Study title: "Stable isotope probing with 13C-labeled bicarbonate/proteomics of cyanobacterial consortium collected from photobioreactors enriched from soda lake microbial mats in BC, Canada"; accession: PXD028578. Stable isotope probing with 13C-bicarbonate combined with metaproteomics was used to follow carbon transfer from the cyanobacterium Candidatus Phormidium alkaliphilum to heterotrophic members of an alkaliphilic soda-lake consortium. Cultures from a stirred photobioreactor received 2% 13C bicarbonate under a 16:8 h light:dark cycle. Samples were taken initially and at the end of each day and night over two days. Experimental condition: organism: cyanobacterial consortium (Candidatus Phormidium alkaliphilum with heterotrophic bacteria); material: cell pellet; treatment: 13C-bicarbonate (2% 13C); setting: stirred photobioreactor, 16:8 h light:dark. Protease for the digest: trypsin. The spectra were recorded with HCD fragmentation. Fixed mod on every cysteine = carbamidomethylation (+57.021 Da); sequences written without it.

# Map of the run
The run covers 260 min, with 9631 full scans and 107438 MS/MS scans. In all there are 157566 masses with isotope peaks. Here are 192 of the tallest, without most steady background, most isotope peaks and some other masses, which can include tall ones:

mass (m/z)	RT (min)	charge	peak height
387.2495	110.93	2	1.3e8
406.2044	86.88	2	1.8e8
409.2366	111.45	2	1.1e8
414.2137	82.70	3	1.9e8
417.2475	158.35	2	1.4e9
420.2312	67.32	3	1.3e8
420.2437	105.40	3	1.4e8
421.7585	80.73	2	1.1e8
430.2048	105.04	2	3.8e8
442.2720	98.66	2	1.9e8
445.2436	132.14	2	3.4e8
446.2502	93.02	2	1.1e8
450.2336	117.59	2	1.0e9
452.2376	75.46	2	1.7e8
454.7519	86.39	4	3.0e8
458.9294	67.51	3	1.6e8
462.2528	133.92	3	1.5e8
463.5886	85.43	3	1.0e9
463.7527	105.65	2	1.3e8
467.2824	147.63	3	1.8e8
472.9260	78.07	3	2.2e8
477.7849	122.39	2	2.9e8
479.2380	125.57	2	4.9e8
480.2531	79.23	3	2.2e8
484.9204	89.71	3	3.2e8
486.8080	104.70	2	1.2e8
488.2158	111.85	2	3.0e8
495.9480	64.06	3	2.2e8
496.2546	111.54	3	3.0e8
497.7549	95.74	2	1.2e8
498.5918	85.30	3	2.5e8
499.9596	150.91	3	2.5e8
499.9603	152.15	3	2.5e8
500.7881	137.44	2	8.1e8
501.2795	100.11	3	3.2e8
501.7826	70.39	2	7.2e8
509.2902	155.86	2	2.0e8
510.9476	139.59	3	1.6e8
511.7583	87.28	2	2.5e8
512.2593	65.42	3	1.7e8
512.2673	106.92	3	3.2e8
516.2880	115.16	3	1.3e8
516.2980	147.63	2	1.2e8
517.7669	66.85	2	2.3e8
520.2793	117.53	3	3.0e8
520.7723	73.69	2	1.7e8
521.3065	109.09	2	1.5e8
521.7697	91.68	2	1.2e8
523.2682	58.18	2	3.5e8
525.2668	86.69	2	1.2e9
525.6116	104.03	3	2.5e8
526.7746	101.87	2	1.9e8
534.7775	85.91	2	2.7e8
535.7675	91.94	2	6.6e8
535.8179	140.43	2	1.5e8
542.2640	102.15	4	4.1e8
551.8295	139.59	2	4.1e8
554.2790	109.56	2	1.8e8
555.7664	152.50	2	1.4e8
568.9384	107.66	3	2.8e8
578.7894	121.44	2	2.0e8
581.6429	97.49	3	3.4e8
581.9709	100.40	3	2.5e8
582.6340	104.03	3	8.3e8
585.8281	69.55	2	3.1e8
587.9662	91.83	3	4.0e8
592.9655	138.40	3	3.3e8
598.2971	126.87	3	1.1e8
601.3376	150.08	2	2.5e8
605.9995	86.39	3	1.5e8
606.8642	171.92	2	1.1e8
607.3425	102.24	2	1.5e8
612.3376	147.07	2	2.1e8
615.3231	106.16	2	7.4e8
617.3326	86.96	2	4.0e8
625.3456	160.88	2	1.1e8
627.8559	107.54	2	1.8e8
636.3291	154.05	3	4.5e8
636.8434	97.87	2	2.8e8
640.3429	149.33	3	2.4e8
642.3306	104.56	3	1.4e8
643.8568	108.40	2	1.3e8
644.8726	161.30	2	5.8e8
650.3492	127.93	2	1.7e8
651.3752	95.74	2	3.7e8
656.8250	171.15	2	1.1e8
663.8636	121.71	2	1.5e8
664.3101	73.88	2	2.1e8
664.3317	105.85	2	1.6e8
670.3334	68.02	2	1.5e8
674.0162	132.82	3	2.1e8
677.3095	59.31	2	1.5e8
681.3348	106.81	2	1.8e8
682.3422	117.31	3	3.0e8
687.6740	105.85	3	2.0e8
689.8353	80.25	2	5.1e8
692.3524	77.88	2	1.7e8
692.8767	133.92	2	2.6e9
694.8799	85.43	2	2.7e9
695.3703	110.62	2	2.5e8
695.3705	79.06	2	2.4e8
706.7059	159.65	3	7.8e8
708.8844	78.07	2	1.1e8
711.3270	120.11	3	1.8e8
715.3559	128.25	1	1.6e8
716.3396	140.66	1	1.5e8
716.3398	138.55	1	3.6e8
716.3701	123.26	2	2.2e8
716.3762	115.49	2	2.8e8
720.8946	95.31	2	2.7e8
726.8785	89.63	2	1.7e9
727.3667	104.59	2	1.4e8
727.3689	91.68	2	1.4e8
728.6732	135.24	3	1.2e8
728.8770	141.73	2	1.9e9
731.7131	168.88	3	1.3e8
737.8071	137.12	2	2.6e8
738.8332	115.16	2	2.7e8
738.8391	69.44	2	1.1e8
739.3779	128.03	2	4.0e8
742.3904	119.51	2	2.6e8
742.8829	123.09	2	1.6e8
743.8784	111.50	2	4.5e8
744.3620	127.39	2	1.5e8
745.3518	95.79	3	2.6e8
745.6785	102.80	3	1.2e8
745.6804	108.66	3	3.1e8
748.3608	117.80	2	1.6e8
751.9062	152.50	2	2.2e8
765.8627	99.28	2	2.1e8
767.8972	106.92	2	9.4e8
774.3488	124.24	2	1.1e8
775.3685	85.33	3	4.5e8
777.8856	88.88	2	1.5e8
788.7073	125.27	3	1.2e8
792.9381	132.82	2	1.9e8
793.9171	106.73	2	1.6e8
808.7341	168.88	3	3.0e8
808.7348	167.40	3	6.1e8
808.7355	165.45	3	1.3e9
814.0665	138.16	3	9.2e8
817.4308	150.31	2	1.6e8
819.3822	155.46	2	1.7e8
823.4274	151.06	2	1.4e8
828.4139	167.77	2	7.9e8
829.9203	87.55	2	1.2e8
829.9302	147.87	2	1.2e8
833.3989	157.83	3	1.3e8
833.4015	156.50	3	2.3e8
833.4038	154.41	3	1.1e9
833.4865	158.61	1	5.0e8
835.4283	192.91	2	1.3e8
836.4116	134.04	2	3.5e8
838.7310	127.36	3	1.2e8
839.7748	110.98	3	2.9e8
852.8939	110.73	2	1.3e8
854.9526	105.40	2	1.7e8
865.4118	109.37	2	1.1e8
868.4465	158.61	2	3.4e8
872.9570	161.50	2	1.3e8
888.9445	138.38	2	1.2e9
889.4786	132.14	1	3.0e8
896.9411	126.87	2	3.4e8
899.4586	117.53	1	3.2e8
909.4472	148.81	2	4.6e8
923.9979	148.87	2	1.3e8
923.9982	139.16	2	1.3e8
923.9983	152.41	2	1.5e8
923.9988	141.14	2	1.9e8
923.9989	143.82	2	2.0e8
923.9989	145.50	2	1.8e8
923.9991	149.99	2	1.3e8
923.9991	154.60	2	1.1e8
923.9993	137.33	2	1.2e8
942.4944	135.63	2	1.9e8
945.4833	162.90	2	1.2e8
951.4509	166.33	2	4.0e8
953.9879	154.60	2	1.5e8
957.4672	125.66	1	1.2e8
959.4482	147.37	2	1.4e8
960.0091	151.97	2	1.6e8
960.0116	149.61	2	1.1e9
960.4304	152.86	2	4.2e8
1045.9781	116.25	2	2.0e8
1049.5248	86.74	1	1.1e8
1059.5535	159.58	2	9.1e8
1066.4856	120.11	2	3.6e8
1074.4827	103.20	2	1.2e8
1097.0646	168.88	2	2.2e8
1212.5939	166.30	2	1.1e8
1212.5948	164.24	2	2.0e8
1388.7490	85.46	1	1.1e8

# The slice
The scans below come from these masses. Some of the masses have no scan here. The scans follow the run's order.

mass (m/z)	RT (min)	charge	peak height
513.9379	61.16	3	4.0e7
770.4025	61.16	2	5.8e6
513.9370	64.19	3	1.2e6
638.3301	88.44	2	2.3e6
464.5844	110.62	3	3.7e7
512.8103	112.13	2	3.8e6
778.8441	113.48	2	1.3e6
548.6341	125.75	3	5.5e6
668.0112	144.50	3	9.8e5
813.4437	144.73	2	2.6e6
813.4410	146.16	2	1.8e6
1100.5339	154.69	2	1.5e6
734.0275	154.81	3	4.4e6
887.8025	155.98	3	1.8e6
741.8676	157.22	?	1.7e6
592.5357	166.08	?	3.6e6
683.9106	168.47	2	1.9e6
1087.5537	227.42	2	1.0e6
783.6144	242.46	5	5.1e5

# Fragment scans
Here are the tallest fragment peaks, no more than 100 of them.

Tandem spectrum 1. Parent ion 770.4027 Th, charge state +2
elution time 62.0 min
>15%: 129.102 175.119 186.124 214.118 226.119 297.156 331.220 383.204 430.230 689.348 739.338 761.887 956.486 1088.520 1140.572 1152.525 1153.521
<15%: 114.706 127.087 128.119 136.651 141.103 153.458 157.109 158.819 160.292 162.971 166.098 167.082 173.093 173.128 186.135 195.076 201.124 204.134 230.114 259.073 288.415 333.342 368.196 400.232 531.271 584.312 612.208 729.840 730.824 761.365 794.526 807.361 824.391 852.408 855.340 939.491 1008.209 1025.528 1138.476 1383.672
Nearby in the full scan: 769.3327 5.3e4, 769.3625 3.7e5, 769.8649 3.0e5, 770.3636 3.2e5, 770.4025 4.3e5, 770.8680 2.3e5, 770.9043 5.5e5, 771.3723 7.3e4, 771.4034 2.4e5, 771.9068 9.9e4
Best hit: RGAGIENQLSNPGAR, probability 0.90
Matched peaks: 157.11 y1-H2O; 175.12 y1; 186.14 a2; 226.12 internal-PGA; 383.20 y4-NH3; 400.23 y4; 584.31 b6; 761.89 p-NH3++; 939.49 b9; 956.49 y9; 1140.57 b11; 1383.67 y14

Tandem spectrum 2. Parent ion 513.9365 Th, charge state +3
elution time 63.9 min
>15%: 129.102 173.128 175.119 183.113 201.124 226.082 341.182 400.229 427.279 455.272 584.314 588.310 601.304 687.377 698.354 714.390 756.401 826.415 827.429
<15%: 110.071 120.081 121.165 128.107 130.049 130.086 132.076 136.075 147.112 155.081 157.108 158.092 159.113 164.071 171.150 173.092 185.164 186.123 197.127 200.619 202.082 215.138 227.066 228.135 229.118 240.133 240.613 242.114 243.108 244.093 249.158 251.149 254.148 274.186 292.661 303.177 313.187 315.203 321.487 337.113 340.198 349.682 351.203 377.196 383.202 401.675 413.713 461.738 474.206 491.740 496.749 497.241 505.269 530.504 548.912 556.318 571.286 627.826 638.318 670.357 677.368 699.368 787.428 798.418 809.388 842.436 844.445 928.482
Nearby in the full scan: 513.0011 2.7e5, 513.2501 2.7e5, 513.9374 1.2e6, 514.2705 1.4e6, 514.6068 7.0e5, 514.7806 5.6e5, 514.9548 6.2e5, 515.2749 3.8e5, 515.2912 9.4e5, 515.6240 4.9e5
The same neutral mass as scan 1, in a different charge state, but 2 min later. Shared peaks include scan 1's b6, y1 and y4.
Best hit: RGAGIENQLSNPGAR, probability 0.99
Matched peaks: 157.11 y1-H2O; 158.09 y1-NH3; 175.12 y1; 200.62 y4++; 292.66 b6++; 303.18 y3; 349.68 b7++; 383.20 y4-NH3; 400.23 y4; 413.71 b8++; 427.28 a5; 455.27 b5; 461.74 b9-NH3++; 497.24 y5-NH3; 556.32 a6; 584.31 b6; 601.30 y6; 670.36 a7; 698.35 b7; 714.39 y7; 798.42 a8; 809.39 b8-NH3; 826.42 b8

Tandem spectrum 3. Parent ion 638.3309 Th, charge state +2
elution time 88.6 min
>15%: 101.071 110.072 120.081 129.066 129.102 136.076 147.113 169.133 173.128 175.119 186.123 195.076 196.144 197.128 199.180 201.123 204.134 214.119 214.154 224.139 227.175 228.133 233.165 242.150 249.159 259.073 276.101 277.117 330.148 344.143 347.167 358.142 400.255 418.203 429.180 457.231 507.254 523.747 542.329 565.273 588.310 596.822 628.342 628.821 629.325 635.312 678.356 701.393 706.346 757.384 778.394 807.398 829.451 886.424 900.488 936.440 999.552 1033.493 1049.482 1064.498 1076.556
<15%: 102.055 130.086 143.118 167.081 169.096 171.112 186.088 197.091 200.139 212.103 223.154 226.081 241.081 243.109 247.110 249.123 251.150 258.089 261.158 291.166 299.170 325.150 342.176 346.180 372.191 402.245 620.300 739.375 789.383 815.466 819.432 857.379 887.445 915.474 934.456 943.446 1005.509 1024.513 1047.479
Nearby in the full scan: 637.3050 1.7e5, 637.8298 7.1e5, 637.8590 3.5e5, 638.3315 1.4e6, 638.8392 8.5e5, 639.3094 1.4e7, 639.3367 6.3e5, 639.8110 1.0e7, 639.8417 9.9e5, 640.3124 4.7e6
Best hit: LIDDLAQSSSAR, probability 0.98
Matched peaks: 101.07 imm(Q); 175.12 y1; 199.18 a2; 227.18 b2; 457.23 b4; 507.25 y5; 629.33 p-H2O++; 635.31 y6; 706.35 y7; 819.43 y8; 934.46 y9; 1049.48 y10

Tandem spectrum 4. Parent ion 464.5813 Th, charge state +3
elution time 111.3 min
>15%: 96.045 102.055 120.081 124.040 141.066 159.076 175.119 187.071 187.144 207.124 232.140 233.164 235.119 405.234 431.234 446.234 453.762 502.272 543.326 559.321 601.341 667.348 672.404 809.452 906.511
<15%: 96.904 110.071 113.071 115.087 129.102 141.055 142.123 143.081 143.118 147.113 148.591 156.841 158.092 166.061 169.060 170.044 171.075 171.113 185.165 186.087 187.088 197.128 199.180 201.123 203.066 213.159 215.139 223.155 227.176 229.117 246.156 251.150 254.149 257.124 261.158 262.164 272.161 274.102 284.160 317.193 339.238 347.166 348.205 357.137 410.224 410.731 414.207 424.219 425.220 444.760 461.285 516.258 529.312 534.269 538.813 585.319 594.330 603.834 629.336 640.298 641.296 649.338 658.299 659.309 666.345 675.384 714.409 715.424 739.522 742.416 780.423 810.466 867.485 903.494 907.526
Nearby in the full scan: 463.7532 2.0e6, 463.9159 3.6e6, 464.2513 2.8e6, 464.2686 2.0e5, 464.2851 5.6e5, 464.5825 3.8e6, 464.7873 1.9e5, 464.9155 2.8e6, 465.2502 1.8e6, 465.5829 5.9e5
Best hit: GEEGLPHLIVDGR, probability 0.99
Matched peaks: 102.06 imm(E); 110.07 imm(H); 143.12 internal-GL-CO; 158.09 y1-NH3; 159.08 a2; 169.06 b2-H2O; 171.11 internal-GL; 175.12 y1; 185.17 internal-IV-CO; 187.07 b2; 199.18 internal-LI-CO; 207.12 internal-PH-CO; 213.16 internal-IV; 223.16 internal-HL-CO; 227.18 internal-LI; 232.14 y2; 235.12 internal-PH; 251.15 internal-HL; 347.17 y3; 348.21 internal-LPH; 405.23 y7++; 444.76 y8-H2O++; 446.23 y4; 453.76 y8++; 461.29 internal-LPHL; 538.81 y10++; 559.32 y5; 594.33 y11-H2O++; 672.40 y6; 675.38 internal-PHLIVD; 809.45 y7; 906.51 y8

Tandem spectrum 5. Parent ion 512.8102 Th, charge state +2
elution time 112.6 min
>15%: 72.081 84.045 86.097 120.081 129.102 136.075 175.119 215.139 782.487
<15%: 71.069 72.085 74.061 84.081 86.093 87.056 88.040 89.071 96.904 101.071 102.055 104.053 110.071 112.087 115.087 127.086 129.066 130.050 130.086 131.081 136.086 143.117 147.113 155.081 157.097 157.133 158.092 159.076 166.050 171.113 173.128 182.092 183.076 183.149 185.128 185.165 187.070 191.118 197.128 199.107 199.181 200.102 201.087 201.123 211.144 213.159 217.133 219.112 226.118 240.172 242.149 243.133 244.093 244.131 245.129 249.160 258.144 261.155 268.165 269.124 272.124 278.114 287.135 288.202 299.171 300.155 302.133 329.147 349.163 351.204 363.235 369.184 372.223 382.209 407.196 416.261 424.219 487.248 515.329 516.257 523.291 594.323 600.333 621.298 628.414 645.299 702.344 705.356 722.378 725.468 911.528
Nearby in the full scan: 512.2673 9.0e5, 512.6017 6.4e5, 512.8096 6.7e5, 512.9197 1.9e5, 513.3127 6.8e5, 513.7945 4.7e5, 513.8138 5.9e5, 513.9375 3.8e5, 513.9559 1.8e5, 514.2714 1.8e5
Best hit: IEGPIVQLR, probability 0.99
Matched peaks: 72.08 imm(V); 84.05 imm(E-H2O); 86.10 imm(L/I); 101.07 imm(Q); 102.06 imm(E); 112.09 imm(R-NH3); 158.09 y1-NH3; 175.12 y1; 215.14 a2; 243.13 b2; 268.17 internal-GPI; 288.20 y2; 300.16 b3; 363.24 y6++; 416.26 y3; 515.33 y4; 628.41 y5; 725.47 y6; 782.49 y7; 911.53 y8

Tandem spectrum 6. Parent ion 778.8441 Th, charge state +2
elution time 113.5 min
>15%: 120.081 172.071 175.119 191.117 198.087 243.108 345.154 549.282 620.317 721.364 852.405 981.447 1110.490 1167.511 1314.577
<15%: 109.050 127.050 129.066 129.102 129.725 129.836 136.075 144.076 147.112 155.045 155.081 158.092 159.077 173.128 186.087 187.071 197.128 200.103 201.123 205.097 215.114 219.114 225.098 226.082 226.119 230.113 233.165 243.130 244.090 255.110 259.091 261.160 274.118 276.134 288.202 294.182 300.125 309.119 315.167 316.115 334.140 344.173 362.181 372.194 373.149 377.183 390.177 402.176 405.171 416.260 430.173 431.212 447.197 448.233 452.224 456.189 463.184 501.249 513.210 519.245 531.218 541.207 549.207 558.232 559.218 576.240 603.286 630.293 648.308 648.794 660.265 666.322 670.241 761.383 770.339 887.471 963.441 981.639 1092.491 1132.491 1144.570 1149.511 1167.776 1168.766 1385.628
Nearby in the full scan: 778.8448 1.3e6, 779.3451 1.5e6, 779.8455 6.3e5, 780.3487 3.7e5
Best hit: GNAFGEEMTATCLR, probability 0.99
Matched peaks: 120.08 imm(F); 144.08 a2; 155.05 b2-NH3; 158.09 y1-NH3; 159.08 internal-GE-CO; 172.07 b2; 175.12 y1; 186.09 internal-NA; 187.07 internal-GE; 191.12 internal-AF-CO; 205.10 internal-FG; 215.11 a3; 219.11 internal-AF; 225.10 b3-H2O; 226.08 b3-NH3; 243.11 b3; 259.09 internal-EE; 276.13 internal-AFG; 288.20 y2; 316.12 internal-GEE; 334.14 internal-FGE; 362.18 a4; 373.15 b4-NH3; 390.18 b4; 430.17 b5-NH3; 447.20 b5; 448.23 y3; 463.18 internal-FGEE; 549.28 y4; 558.23 b6-H2O; 559.22 b6-NH3; 576.24 b6; 603.29 y5-NH3; 620.32 y5; 648.79 y11-H2O++; 721.36 y6; 852.41 y7; 963.44 y8-H2O; 981.45 y8; 1110.49 y9; 1149.51 y10-H2O; 1167.51 y10; 1314.58 y11; 1385.63 y12

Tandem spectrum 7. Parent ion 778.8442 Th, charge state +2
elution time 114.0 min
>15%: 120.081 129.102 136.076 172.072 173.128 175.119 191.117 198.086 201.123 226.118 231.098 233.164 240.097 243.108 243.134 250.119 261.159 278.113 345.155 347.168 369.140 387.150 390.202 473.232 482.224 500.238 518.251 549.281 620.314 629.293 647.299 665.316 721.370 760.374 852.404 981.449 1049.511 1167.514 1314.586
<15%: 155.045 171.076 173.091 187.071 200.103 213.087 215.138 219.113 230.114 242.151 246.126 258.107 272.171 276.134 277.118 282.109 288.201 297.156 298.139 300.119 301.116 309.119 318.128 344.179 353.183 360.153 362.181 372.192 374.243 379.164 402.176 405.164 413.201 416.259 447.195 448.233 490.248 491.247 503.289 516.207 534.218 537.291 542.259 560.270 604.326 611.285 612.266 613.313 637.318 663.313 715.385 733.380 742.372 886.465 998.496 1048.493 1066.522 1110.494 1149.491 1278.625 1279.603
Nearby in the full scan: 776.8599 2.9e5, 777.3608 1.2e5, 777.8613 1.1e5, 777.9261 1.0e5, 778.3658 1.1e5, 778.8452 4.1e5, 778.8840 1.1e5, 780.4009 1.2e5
The same precursor as scan 6. Recurring here: scan 6's y4, y5, y6, y7, y8, y9, y10 and y11.
Best hit: GNAFGEEMTATCLR, probability 0.99
Matched peaks: 120.08 imm(F); 155.05 b2-NH3; 172.07 b2; 175.12 y1; 243.11 b3; 276.13 internal-AFG; 288.20 y2; 447.20 b5; 448.23 y3; 482.22 y8-H2O++; 549.28 y4; 620.31 y5; 721.37 y6; 852.40 y7; 981.45 y8; 1110.49 y9; 1149.49 y10-H2O; 1167.51 y10; 1314.59 y11

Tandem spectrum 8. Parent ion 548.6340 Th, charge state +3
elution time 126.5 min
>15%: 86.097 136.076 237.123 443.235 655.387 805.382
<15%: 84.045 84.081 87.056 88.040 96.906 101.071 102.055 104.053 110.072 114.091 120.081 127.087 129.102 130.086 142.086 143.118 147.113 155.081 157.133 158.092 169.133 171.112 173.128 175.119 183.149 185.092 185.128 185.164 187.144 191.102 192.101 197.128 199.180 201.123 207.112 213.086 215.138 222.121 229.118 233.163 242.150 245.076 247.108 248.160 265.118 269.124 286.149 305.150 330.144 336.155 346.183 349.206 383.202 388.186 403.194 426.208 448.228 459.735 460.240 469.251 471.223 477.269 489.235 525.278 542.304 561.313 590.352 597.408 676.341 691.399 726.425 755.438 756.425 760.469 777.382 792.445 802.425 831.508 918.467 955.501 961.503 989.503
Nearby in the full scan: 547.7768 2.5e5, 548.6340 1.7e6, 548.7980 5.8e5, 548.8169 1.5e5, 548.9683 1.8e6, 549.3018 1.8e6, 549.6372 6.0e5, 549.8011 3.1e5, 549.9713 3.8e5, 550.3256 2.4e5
Best hit: RAYGIDEIALVPGNR, probability 0.99
Matched peaks: 84.05 imm(E-H2O); 86.10 imm(L/I); 87.06 imm(N); 88.04 imm(D); 102.06 imm(E); 127.09 internal-PG-CO; 136.08 imm(Y); 143.12 internal-GI-CO; 155.08 internal-PG; 157.13 internal-IA-CO; 158.09 y1-NH3; 169.13 internal-VP-CO; 171.11 internal-GI; 175.12 y1; 185.13 internal-IA; 197.13 internal-VP; 201.12 internal-ID-CO; 222.12 y4++; 229.12 internal-ID; 245.08 internal-DE; 269.12 internal-PGN; 346.18 y3; 403.19 b7++; 426.21 y4-NH3; 443.24 y4; 448.23 b4; 459.74 b8++; 525.28 y5-NH3; 542.30 y5; 561.31 b5; 655.39 y6; 676.34 b6; 726.43 y7; 805.38 b7; 918.47 b8; 961.50 a9; 989.50 b9
Another precursor seems to contribute: TYAYPIVLR, 2+, precursor 548.31. Ions: 265.12 b2; 336.16 b3; 597.41 y5; 760.47 y6; 831.51 y7

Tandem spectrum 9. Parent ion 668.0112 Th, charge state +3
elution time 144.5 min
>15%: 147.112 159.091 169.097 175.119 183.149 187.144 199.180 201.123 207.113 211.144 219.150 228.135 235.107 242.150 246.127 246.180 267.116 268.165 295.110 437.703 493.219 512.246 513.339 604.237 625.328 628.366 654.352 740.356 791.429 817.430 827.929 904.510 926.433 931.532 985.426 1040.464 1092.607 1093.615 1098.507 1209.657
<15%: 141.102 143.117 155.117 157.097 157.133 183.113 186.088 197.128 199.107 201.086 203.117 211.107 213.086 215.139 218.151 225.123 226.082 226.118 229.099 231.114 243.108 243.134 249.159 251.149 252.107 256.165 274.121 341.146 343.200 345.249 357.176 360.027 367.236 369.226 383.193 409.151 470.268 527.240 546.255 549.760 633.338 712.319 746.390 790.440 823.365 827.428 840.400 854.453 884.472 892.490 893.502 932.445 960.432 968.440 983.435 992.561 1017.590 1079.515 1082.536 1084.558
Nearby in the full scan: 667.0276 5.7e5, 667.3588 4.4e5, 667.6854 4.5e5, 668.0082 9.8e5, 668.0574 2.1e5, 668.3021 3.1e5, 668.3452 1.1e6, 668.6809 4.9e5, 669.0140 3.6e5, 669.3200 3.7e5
Best hit: CLGGHFQGQLIYDPAVVK, probability 0.99
Matched peaks: 147.11 y1; 228.14 internal-LGG; 246.13 a2; 246.18 y2; 252.11 internal-GGH; 268.17 internal-PAV; 274.12 b2; 345.25 y3; 367.24 internal-PAVV; 383.19 internal-DPAV; 493.22 b9++; 513.34 y5; 549.76 b10++; 628.37 y6; 791.43 y7; 827.93 y15-NH3++; 904.51 y8; 985.43 b9; 1017.59 y9; 1098.51 b10

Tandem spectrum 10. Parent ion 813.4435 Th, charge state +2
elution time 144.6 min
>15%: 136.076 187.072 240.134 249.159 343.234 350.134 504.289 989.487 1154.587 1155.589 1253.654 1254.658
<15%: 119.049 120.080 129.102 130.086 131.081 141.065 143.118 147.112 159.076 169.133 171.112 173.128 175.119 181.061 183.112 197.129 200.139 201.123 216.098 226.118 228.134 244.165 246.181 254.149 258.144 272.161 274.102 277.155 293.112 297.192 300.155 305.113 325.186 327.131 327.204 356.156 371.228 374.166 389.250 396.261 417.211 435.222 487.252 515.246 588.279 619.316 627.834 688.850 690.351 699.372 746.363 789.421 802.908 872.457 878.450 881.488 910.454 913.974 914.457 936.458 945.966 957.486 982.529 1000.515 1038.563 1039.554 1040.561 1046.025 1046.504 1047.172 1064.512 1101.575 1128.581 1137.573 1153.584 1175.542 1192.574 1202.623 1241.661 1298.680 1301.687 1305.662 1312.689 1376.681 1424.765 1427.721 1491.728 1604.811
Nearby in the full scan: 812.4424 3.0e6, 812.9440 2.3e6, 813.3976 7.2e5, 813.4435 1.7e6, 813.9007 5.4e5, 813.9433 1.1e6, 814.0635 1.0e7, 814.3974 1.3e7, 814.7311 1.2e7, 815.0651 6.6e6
Best hit: AGPVVTDEGNLVIDVK, probability 0.90
Matched peaks: 129.10 y1-H2O; 130.09 y1-NH3; 147.11 y1; 226.12 b3; 246.18 y2; 297.19 a4; 325.19 b4; 1101.58 y10; 1202.62 y11; 1301.69 y12
Another precursor seems to contribute: GEYLSASQLDALQQM(+15.99)VADSNKR, 3+, precursor 814.06. Ions: 175.12 y1; 187.07 b2; 350.13 b3; 504.29 y4; 619.32 y5; 690.35 y6; 789.42 y7; 936.46 y8; 1064.51 y9; 1192.57 y10; 1305.66 y11; 1491.73 y13; 1604.81 y14

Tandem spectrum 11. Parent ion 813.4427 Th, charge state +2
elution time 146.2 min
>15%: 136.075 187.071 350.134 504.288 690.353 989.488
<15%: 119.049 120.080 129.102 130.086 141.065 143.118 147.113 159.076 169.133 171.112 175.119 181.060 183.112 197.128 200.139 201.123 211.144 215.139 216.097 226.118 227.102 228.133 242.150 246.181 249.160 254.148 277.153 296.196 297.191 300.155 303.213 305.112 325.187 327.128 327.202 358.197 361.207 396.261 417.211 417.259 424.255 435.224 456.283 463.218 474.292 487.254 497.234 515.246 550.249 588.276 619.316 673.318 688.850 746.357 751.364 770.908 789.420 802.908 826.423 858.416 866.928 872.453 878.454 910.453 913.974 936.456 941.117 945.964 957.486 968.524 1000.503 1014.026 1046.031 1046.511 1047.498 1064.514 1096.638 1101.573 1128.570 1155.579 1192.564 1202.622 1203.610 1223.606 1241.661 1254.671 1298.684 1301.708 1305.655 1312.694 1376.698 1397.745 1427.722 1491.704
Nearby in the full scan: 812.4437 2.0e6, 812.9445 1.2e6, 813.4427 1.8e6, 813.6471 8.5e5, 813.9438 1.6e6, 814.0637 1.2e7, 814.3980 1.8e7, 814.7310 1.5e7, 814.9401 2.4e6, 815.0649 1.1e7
The same precursor as scan 10, but 2 min later. Shared peaks include scan 10's b3, b4, y1, y2, y10 and y11.
Best hit: AGPVVTDEGNLVIDVK, probability 0.90
Matched peaks: 129.10 y1-H2O; 130.09 y1-NH3; 147.11 y1; 226.12 b3; 246.18 y2; 297.19 a4; 325.19 b4; 361.21 y3; 396.26 a5; 424.26 b5; 456.28 y4-H2O; 474.29 y4; 751.36 b8-H2O; 1101.57 y10; 1202.62 y11
Another precursor seems to contribute: GEYLSASQLDALQQM(+15.99)VADSNKR, 3+, precursor 814.06. Ions: 175.12 y1; 187.07 b2; 303.21 y2; 350.13 b3; 417.26 y3; 463.22 b4; 504.29 y4; 550.25 b5; 619.32 y5; 690.35 y6; 789.42 y7; 936.46 y8; 1064.51 y9; 1305.66 y11; 1376.70 y12

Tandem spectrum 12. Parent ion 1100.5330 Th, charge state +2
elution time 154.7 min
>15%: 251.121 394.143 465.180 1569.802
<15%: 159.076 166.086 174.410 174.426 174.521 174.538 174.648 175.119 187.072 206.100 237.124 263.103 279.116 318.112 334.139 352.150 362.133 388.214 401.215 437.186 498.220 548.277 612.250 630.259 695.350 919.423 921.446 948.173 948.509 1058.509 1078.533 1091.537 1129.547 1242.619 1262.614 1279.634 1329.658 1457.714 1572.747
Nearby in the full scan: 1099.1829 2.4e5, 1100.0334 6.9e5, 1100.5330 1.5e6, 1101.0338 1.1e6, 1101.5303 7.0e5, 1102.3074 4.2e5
Best hit: QVTDAIDQSLAHPEFFPER, probability 0.90
Matched peaks: 175.12 y1; 401.22 y3; 498.22 b5-NH3; 548.28 y4; 695.35 y5; 921.45 y7; 1058.51 y8; 1091.54 p-H2O++; 1129.55 y9; 1242.62 y10; 1262.61 b12-NH3; 1279.63 b12; 1329.66 y11; 1457.71 y12; 1572.75 y13

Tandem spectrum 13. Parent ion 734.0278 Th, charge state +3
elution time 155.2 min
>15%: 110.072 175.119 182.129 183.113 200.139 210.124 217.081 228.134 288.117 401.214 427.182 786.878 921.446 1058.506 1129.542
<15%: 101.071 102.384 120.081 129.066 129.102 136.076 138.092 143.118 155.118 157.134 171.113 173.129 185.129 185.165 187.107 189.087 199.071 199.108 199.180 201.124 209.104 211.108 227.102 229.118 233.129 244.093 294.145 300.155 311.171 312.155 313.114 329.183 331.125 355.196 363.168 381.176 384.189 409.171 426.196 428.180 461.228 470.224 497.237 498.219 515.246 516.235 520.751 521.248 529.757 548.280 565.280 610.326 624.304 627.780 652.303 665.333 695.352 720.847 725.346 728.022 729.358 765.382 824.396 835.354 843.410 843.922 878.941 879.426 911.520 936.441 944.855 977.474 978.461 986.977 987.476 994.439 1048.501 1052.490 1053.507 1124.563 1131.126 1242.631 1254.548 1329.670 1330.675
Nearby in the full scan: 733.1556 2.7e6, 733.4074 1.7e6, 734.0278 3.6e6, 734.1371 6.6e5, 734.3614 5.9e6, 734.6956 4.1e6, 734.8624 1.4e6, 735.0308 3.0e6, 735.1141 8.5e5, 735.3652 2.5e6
The same neutral mass as scan 12, in a different charge state and at about the same time. The peaks in common include that scan's y3, y4, y5, y7, y8, y9, y10 and y11.
Best hit: QVTDAIDQSLAHPEFFPER, probability 0.99
Matched peaks: 101.07 a1; 110.07 imm(H); 120.08 imm(F); 157.13 internal-AI-CO; 173.13 internal-VT-CO; 175.12 y1; 183.11 internal-VT-H2O; 185.13 internal-AI; 189.09 internal-TD-CO; 199.07 internal-TD-H2O; 199.11 internal-PE-CO; 200.14 a2; 201.12 internal-VT; 209.10 internal-AH; 210.12 b2-H2O; 211.11 b2-NH3; 217.08 internal-TD; 227.10 internal-PE; 228.13 b2; 229.12 internal-ID; 244.09 internal-DQ; 288.12 internal-TDA; 300.16 internal-DAI; 311.17 b3-H2O; 312.16 b3-NH3; 313.11 internal-DQS-H2O; 329.18 b3; 331.13 internal-DQS; 384.19 y3-NH3; 401.21 y3; 426.20 b4-H2O; 427.18 b4-NH3; 461.23 y7++; 497.24 b5-H2O; 498.22 b5-NH3; 515.25 b5; 520.75 y8-H2O++; 521.25 y8-NH3++; 529.76 y8++; 548.28 y4; 565.28 y9++; 610.33 b6-H2O; 665.33 y11++; 695.35 y5; 720.85 y12-NH3++; 725.35 b7-H2O; 728.02 p-H2O+++; 729.36 y12++; 786.88 y13++; 824.40 y6; 843.41 y14++; 878.94 y15++; 921.45 y7; 936.44 y16++; 978.46 y17-NH3++; 986.98 y17++; 987.48 y17++ M+1; 1058.51 y8; 1124.56 b11-H2O; 1129.54 y9; 1242.63 y10; 1329.67 y11; 1330.68 y11 M+1

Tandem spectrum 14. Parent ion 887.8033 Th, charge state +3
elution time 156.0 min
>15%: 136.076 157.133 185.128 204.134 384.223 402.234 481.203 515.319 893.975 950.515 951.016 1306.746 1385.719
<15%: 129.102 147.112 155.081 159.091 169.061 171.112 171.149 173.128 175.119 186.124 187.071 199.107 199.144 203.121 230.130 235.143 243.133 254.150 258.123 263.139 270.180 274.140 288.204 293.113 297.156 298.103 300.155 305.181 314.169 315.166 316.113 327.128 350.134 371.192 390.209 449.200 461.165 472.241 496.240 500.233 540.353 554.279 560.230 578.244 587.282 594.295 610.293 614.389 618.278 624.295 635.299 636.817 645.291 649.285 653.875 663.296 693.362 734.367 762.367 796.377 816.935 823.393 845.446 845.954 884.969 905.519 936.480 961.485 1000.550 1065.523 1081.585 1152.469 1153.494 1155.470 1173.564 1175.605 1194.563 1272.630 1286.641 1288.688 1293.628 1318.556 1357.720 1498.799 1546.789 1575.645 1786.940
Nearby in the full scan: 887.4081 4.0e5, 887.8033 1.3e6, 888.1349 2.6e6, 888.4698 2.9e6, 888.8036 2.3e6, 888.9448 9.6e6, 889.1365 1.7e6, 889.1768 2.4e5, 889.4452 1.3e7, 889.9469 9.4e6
Best hit: ALEGEYVLPGPGGDPIRNPDVLPTGK, probability 0.99
Matched peaks: 129.10 y1-H2O; 136.08 imm(Y); 147.11 y1; 155.08 internal-PG; 157.13 a2; 169.06 internal-EG-H2O; 171.11 internal-PT-CO; 185.13 b2; 186.12 y2-H2O; 187.07 internal-EG; 199.11 internal-PT; 204.13 y2; 235.14 internal-YV-CO; 243.13 internal-LE; 263.14 internal-YV; 293.11 internal-EY; 298.10 internal-EGE-H2O; 300.16 internal-LEG; 305.18 y3; 314.17 b3; 316.11 internal-EGE; 327.13 internal-NPD; 350.13 internal-GEY; 371.19 b4; 384.22 y4-H2O; 402.23 y4; 449.20 internal-GEYV; 472.24 a5; 481.20 internal-PGPGGD; 500.23 b5; 515.32 y5; 614.39 y6; 635.30 a6; 645.29 b6-H2O; 653.88 y12++; 663.30 b6; 693.36 internal-PIRNPD; 734.37 a7; 762.37 b7; 816.94 y16++; 845.45 y17++; 845.95 y17++ M+1; 884.97 y18-H2O++; 893.98 y18++; 950.52 y19++; 951.02 y19++ M+1; 1065.52 b21-NH3++; 1081.59 y21++; 1306.75 y12; 1786.94 y18

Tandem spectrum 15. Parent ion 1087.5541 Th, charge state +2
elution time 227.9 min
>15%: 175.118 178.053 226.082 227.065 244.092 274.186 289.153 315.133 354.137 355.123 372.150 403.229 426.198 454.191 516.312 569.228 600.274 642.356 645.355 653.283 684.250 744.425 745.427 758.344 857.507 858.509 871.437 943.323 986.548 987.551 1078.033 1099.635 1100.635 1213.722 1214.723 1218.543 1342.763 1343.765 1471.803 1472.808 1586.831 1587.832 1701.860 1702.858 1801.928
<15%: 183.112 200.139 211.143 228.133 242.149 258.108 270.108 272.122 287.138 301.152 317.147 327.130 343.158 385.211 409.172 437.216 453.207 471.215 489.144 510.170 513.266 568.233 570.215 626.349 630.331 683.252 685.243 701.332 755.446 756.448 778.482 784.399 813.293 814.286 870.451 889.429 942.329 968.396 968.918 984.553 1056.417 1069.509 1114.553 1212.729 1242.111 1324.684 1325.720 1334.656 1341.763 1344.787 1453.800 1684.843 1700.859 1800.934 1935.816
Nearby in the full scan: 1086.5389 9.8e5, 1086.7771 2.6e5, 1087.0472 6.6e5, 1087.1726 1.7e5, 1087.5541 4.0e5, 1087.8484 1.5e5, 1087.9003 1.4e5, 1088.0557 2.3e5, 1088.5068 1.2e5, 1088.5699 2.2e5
Best hit: KDMVDDEELLELVELEVR, probability 0.99
Matched peaks: 175.12 y1; 274.19 y2; 403.23 y3; 516.31 y4; 645.36 y5; 744.43 y6; 857.51 y7; 986.55 y8; 1099.64 y9; 1341.76 y11; 1700.86 y14

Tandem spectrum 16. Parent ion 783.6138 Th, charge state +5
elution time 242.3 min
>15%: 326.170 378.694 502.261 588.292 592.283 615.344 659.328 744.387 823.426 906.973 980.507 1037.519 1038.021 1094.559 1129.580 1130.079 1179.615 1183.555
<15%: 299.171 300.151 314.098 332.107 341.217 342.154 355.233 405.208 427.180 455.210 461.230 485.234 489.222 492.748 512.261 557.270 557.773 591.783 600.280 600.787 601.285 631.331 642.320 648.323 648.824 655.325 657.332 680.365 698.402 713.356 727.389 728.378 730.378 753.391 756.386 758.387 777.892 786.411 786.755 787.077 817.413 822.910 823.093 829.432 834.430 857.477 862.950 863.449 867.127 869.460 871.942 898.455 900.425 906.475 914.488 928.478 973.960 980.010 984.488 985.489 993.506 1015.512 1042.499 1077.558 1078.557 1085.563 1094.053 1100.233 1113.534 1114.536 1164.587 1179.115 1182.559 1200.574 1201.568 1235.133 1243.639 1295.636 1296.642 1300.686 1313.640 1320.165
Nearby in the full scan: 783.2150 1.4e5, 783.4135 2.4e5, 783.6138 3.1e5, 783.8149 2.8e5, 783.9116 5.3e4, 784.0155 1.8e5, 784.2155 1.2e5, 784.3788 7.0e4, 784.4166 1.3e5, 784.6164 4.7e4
Best hit: FGHFVAPLDESLIQVALDFSGRPHLSYGLEIPTER at M+3, probability 0.95
Matched peaks: 299.17 y5-H2O++; 314.10 internal-DES-H2O; 326.17 internal-PLD; 332.11 internal-DES; 341.22 internal-IQV; 342.15 b3; 355.23 internal-LIQ; 378.69 b7++; 405.21 y3; 455.21 internal-PLDE; 461.23 a4; 485.23 y4-NH3; 489.22 b4; 492.75 b9++; 502.26 y4; 557.27 b10++; 557.77 b10++ M+1; 588.29 b5; 591.78 b11-H2O++; 592.28 b11-H2O++ M+1; 600.79 b11++; 601.29 b11++ M+1; 615.34 y5; 631.33 a6; 648.32 b12-H2O++; 648.82 b12-H2O++ M+1; 655.33 internal-PLDESL; 657.33 b12++; 659.33 b6; 744.39 y6; 753.39 y20+++; 756.39 b7; 777.89 b14++; 786.41 y21+++; 857.48 y7; 862.95 b16++; 863.45 b16++ M+1; 869.46 b8; 906.48 y16++; 906.97 y16++ M+1; 914.49 y8; 980.01 y17++; 980.51 y17++ M+1; 984.49 b9; 985.49 b9 M+1; 1037.52 y18++; 1038.02 y18++ M+1; 1077.56 y9; 1078.56 y9 M+1; 1094.05 b20++; 1094.56 b20++ M+1; 1113.53 b10; 1114.54 b10 M+1; 1129.58 y20++; 1130.08 y20++ M+1; 1164.59 y10; 1179.12 y21++; 1179.62 y21++ M+1; 1182.56 b11-H2O; 1183.56 b11-H2O M+1; 1200.57 b11; 1201.57 b11 M+1; 1295.64 b12-H2O; 1296.64 b12-H2O M+1; 1313.64 b12

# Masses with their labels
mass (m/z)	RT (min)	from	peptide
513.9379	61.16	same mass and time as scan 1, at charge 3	RGAGIENQLSNPGAR
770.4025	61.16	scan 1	RGAGIENQLSNPGAR
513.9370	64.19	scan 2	RGAGIENQLSNPGAR
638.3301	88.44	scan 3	LIDDLAQSSSAR
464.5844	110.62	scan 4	GEEGLPHLIVDGR
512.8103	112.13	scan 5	IEGPIVQLR
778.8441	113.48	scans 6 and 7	GNAFGEEMTATCLR
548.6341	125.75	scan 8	RAYGIDEIALVPGNR
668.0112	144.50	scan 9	CLGGHFQGQLIYDPAVVK
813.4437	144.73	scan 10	AGPVVTDEGNLVIDVK
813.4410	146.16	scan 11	AGPVVTDEGNLVIDVK
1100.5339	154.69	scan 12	QVTDAIDQSLAHPEFFPER
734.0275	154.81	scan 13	QVTDAIDQSLAHPEFFPER
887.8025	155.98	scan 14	ALEGEYVLPGPGGDPIRNPDVLPTGK
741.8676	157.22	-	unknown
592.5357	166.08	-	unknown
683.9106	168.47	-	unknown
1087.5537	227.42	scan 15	KDMVDDEELLELVELEVR
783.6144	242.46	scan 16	FGHFVAPLDESLIQVALDFSGRPHLSYGLEIPTER at M+3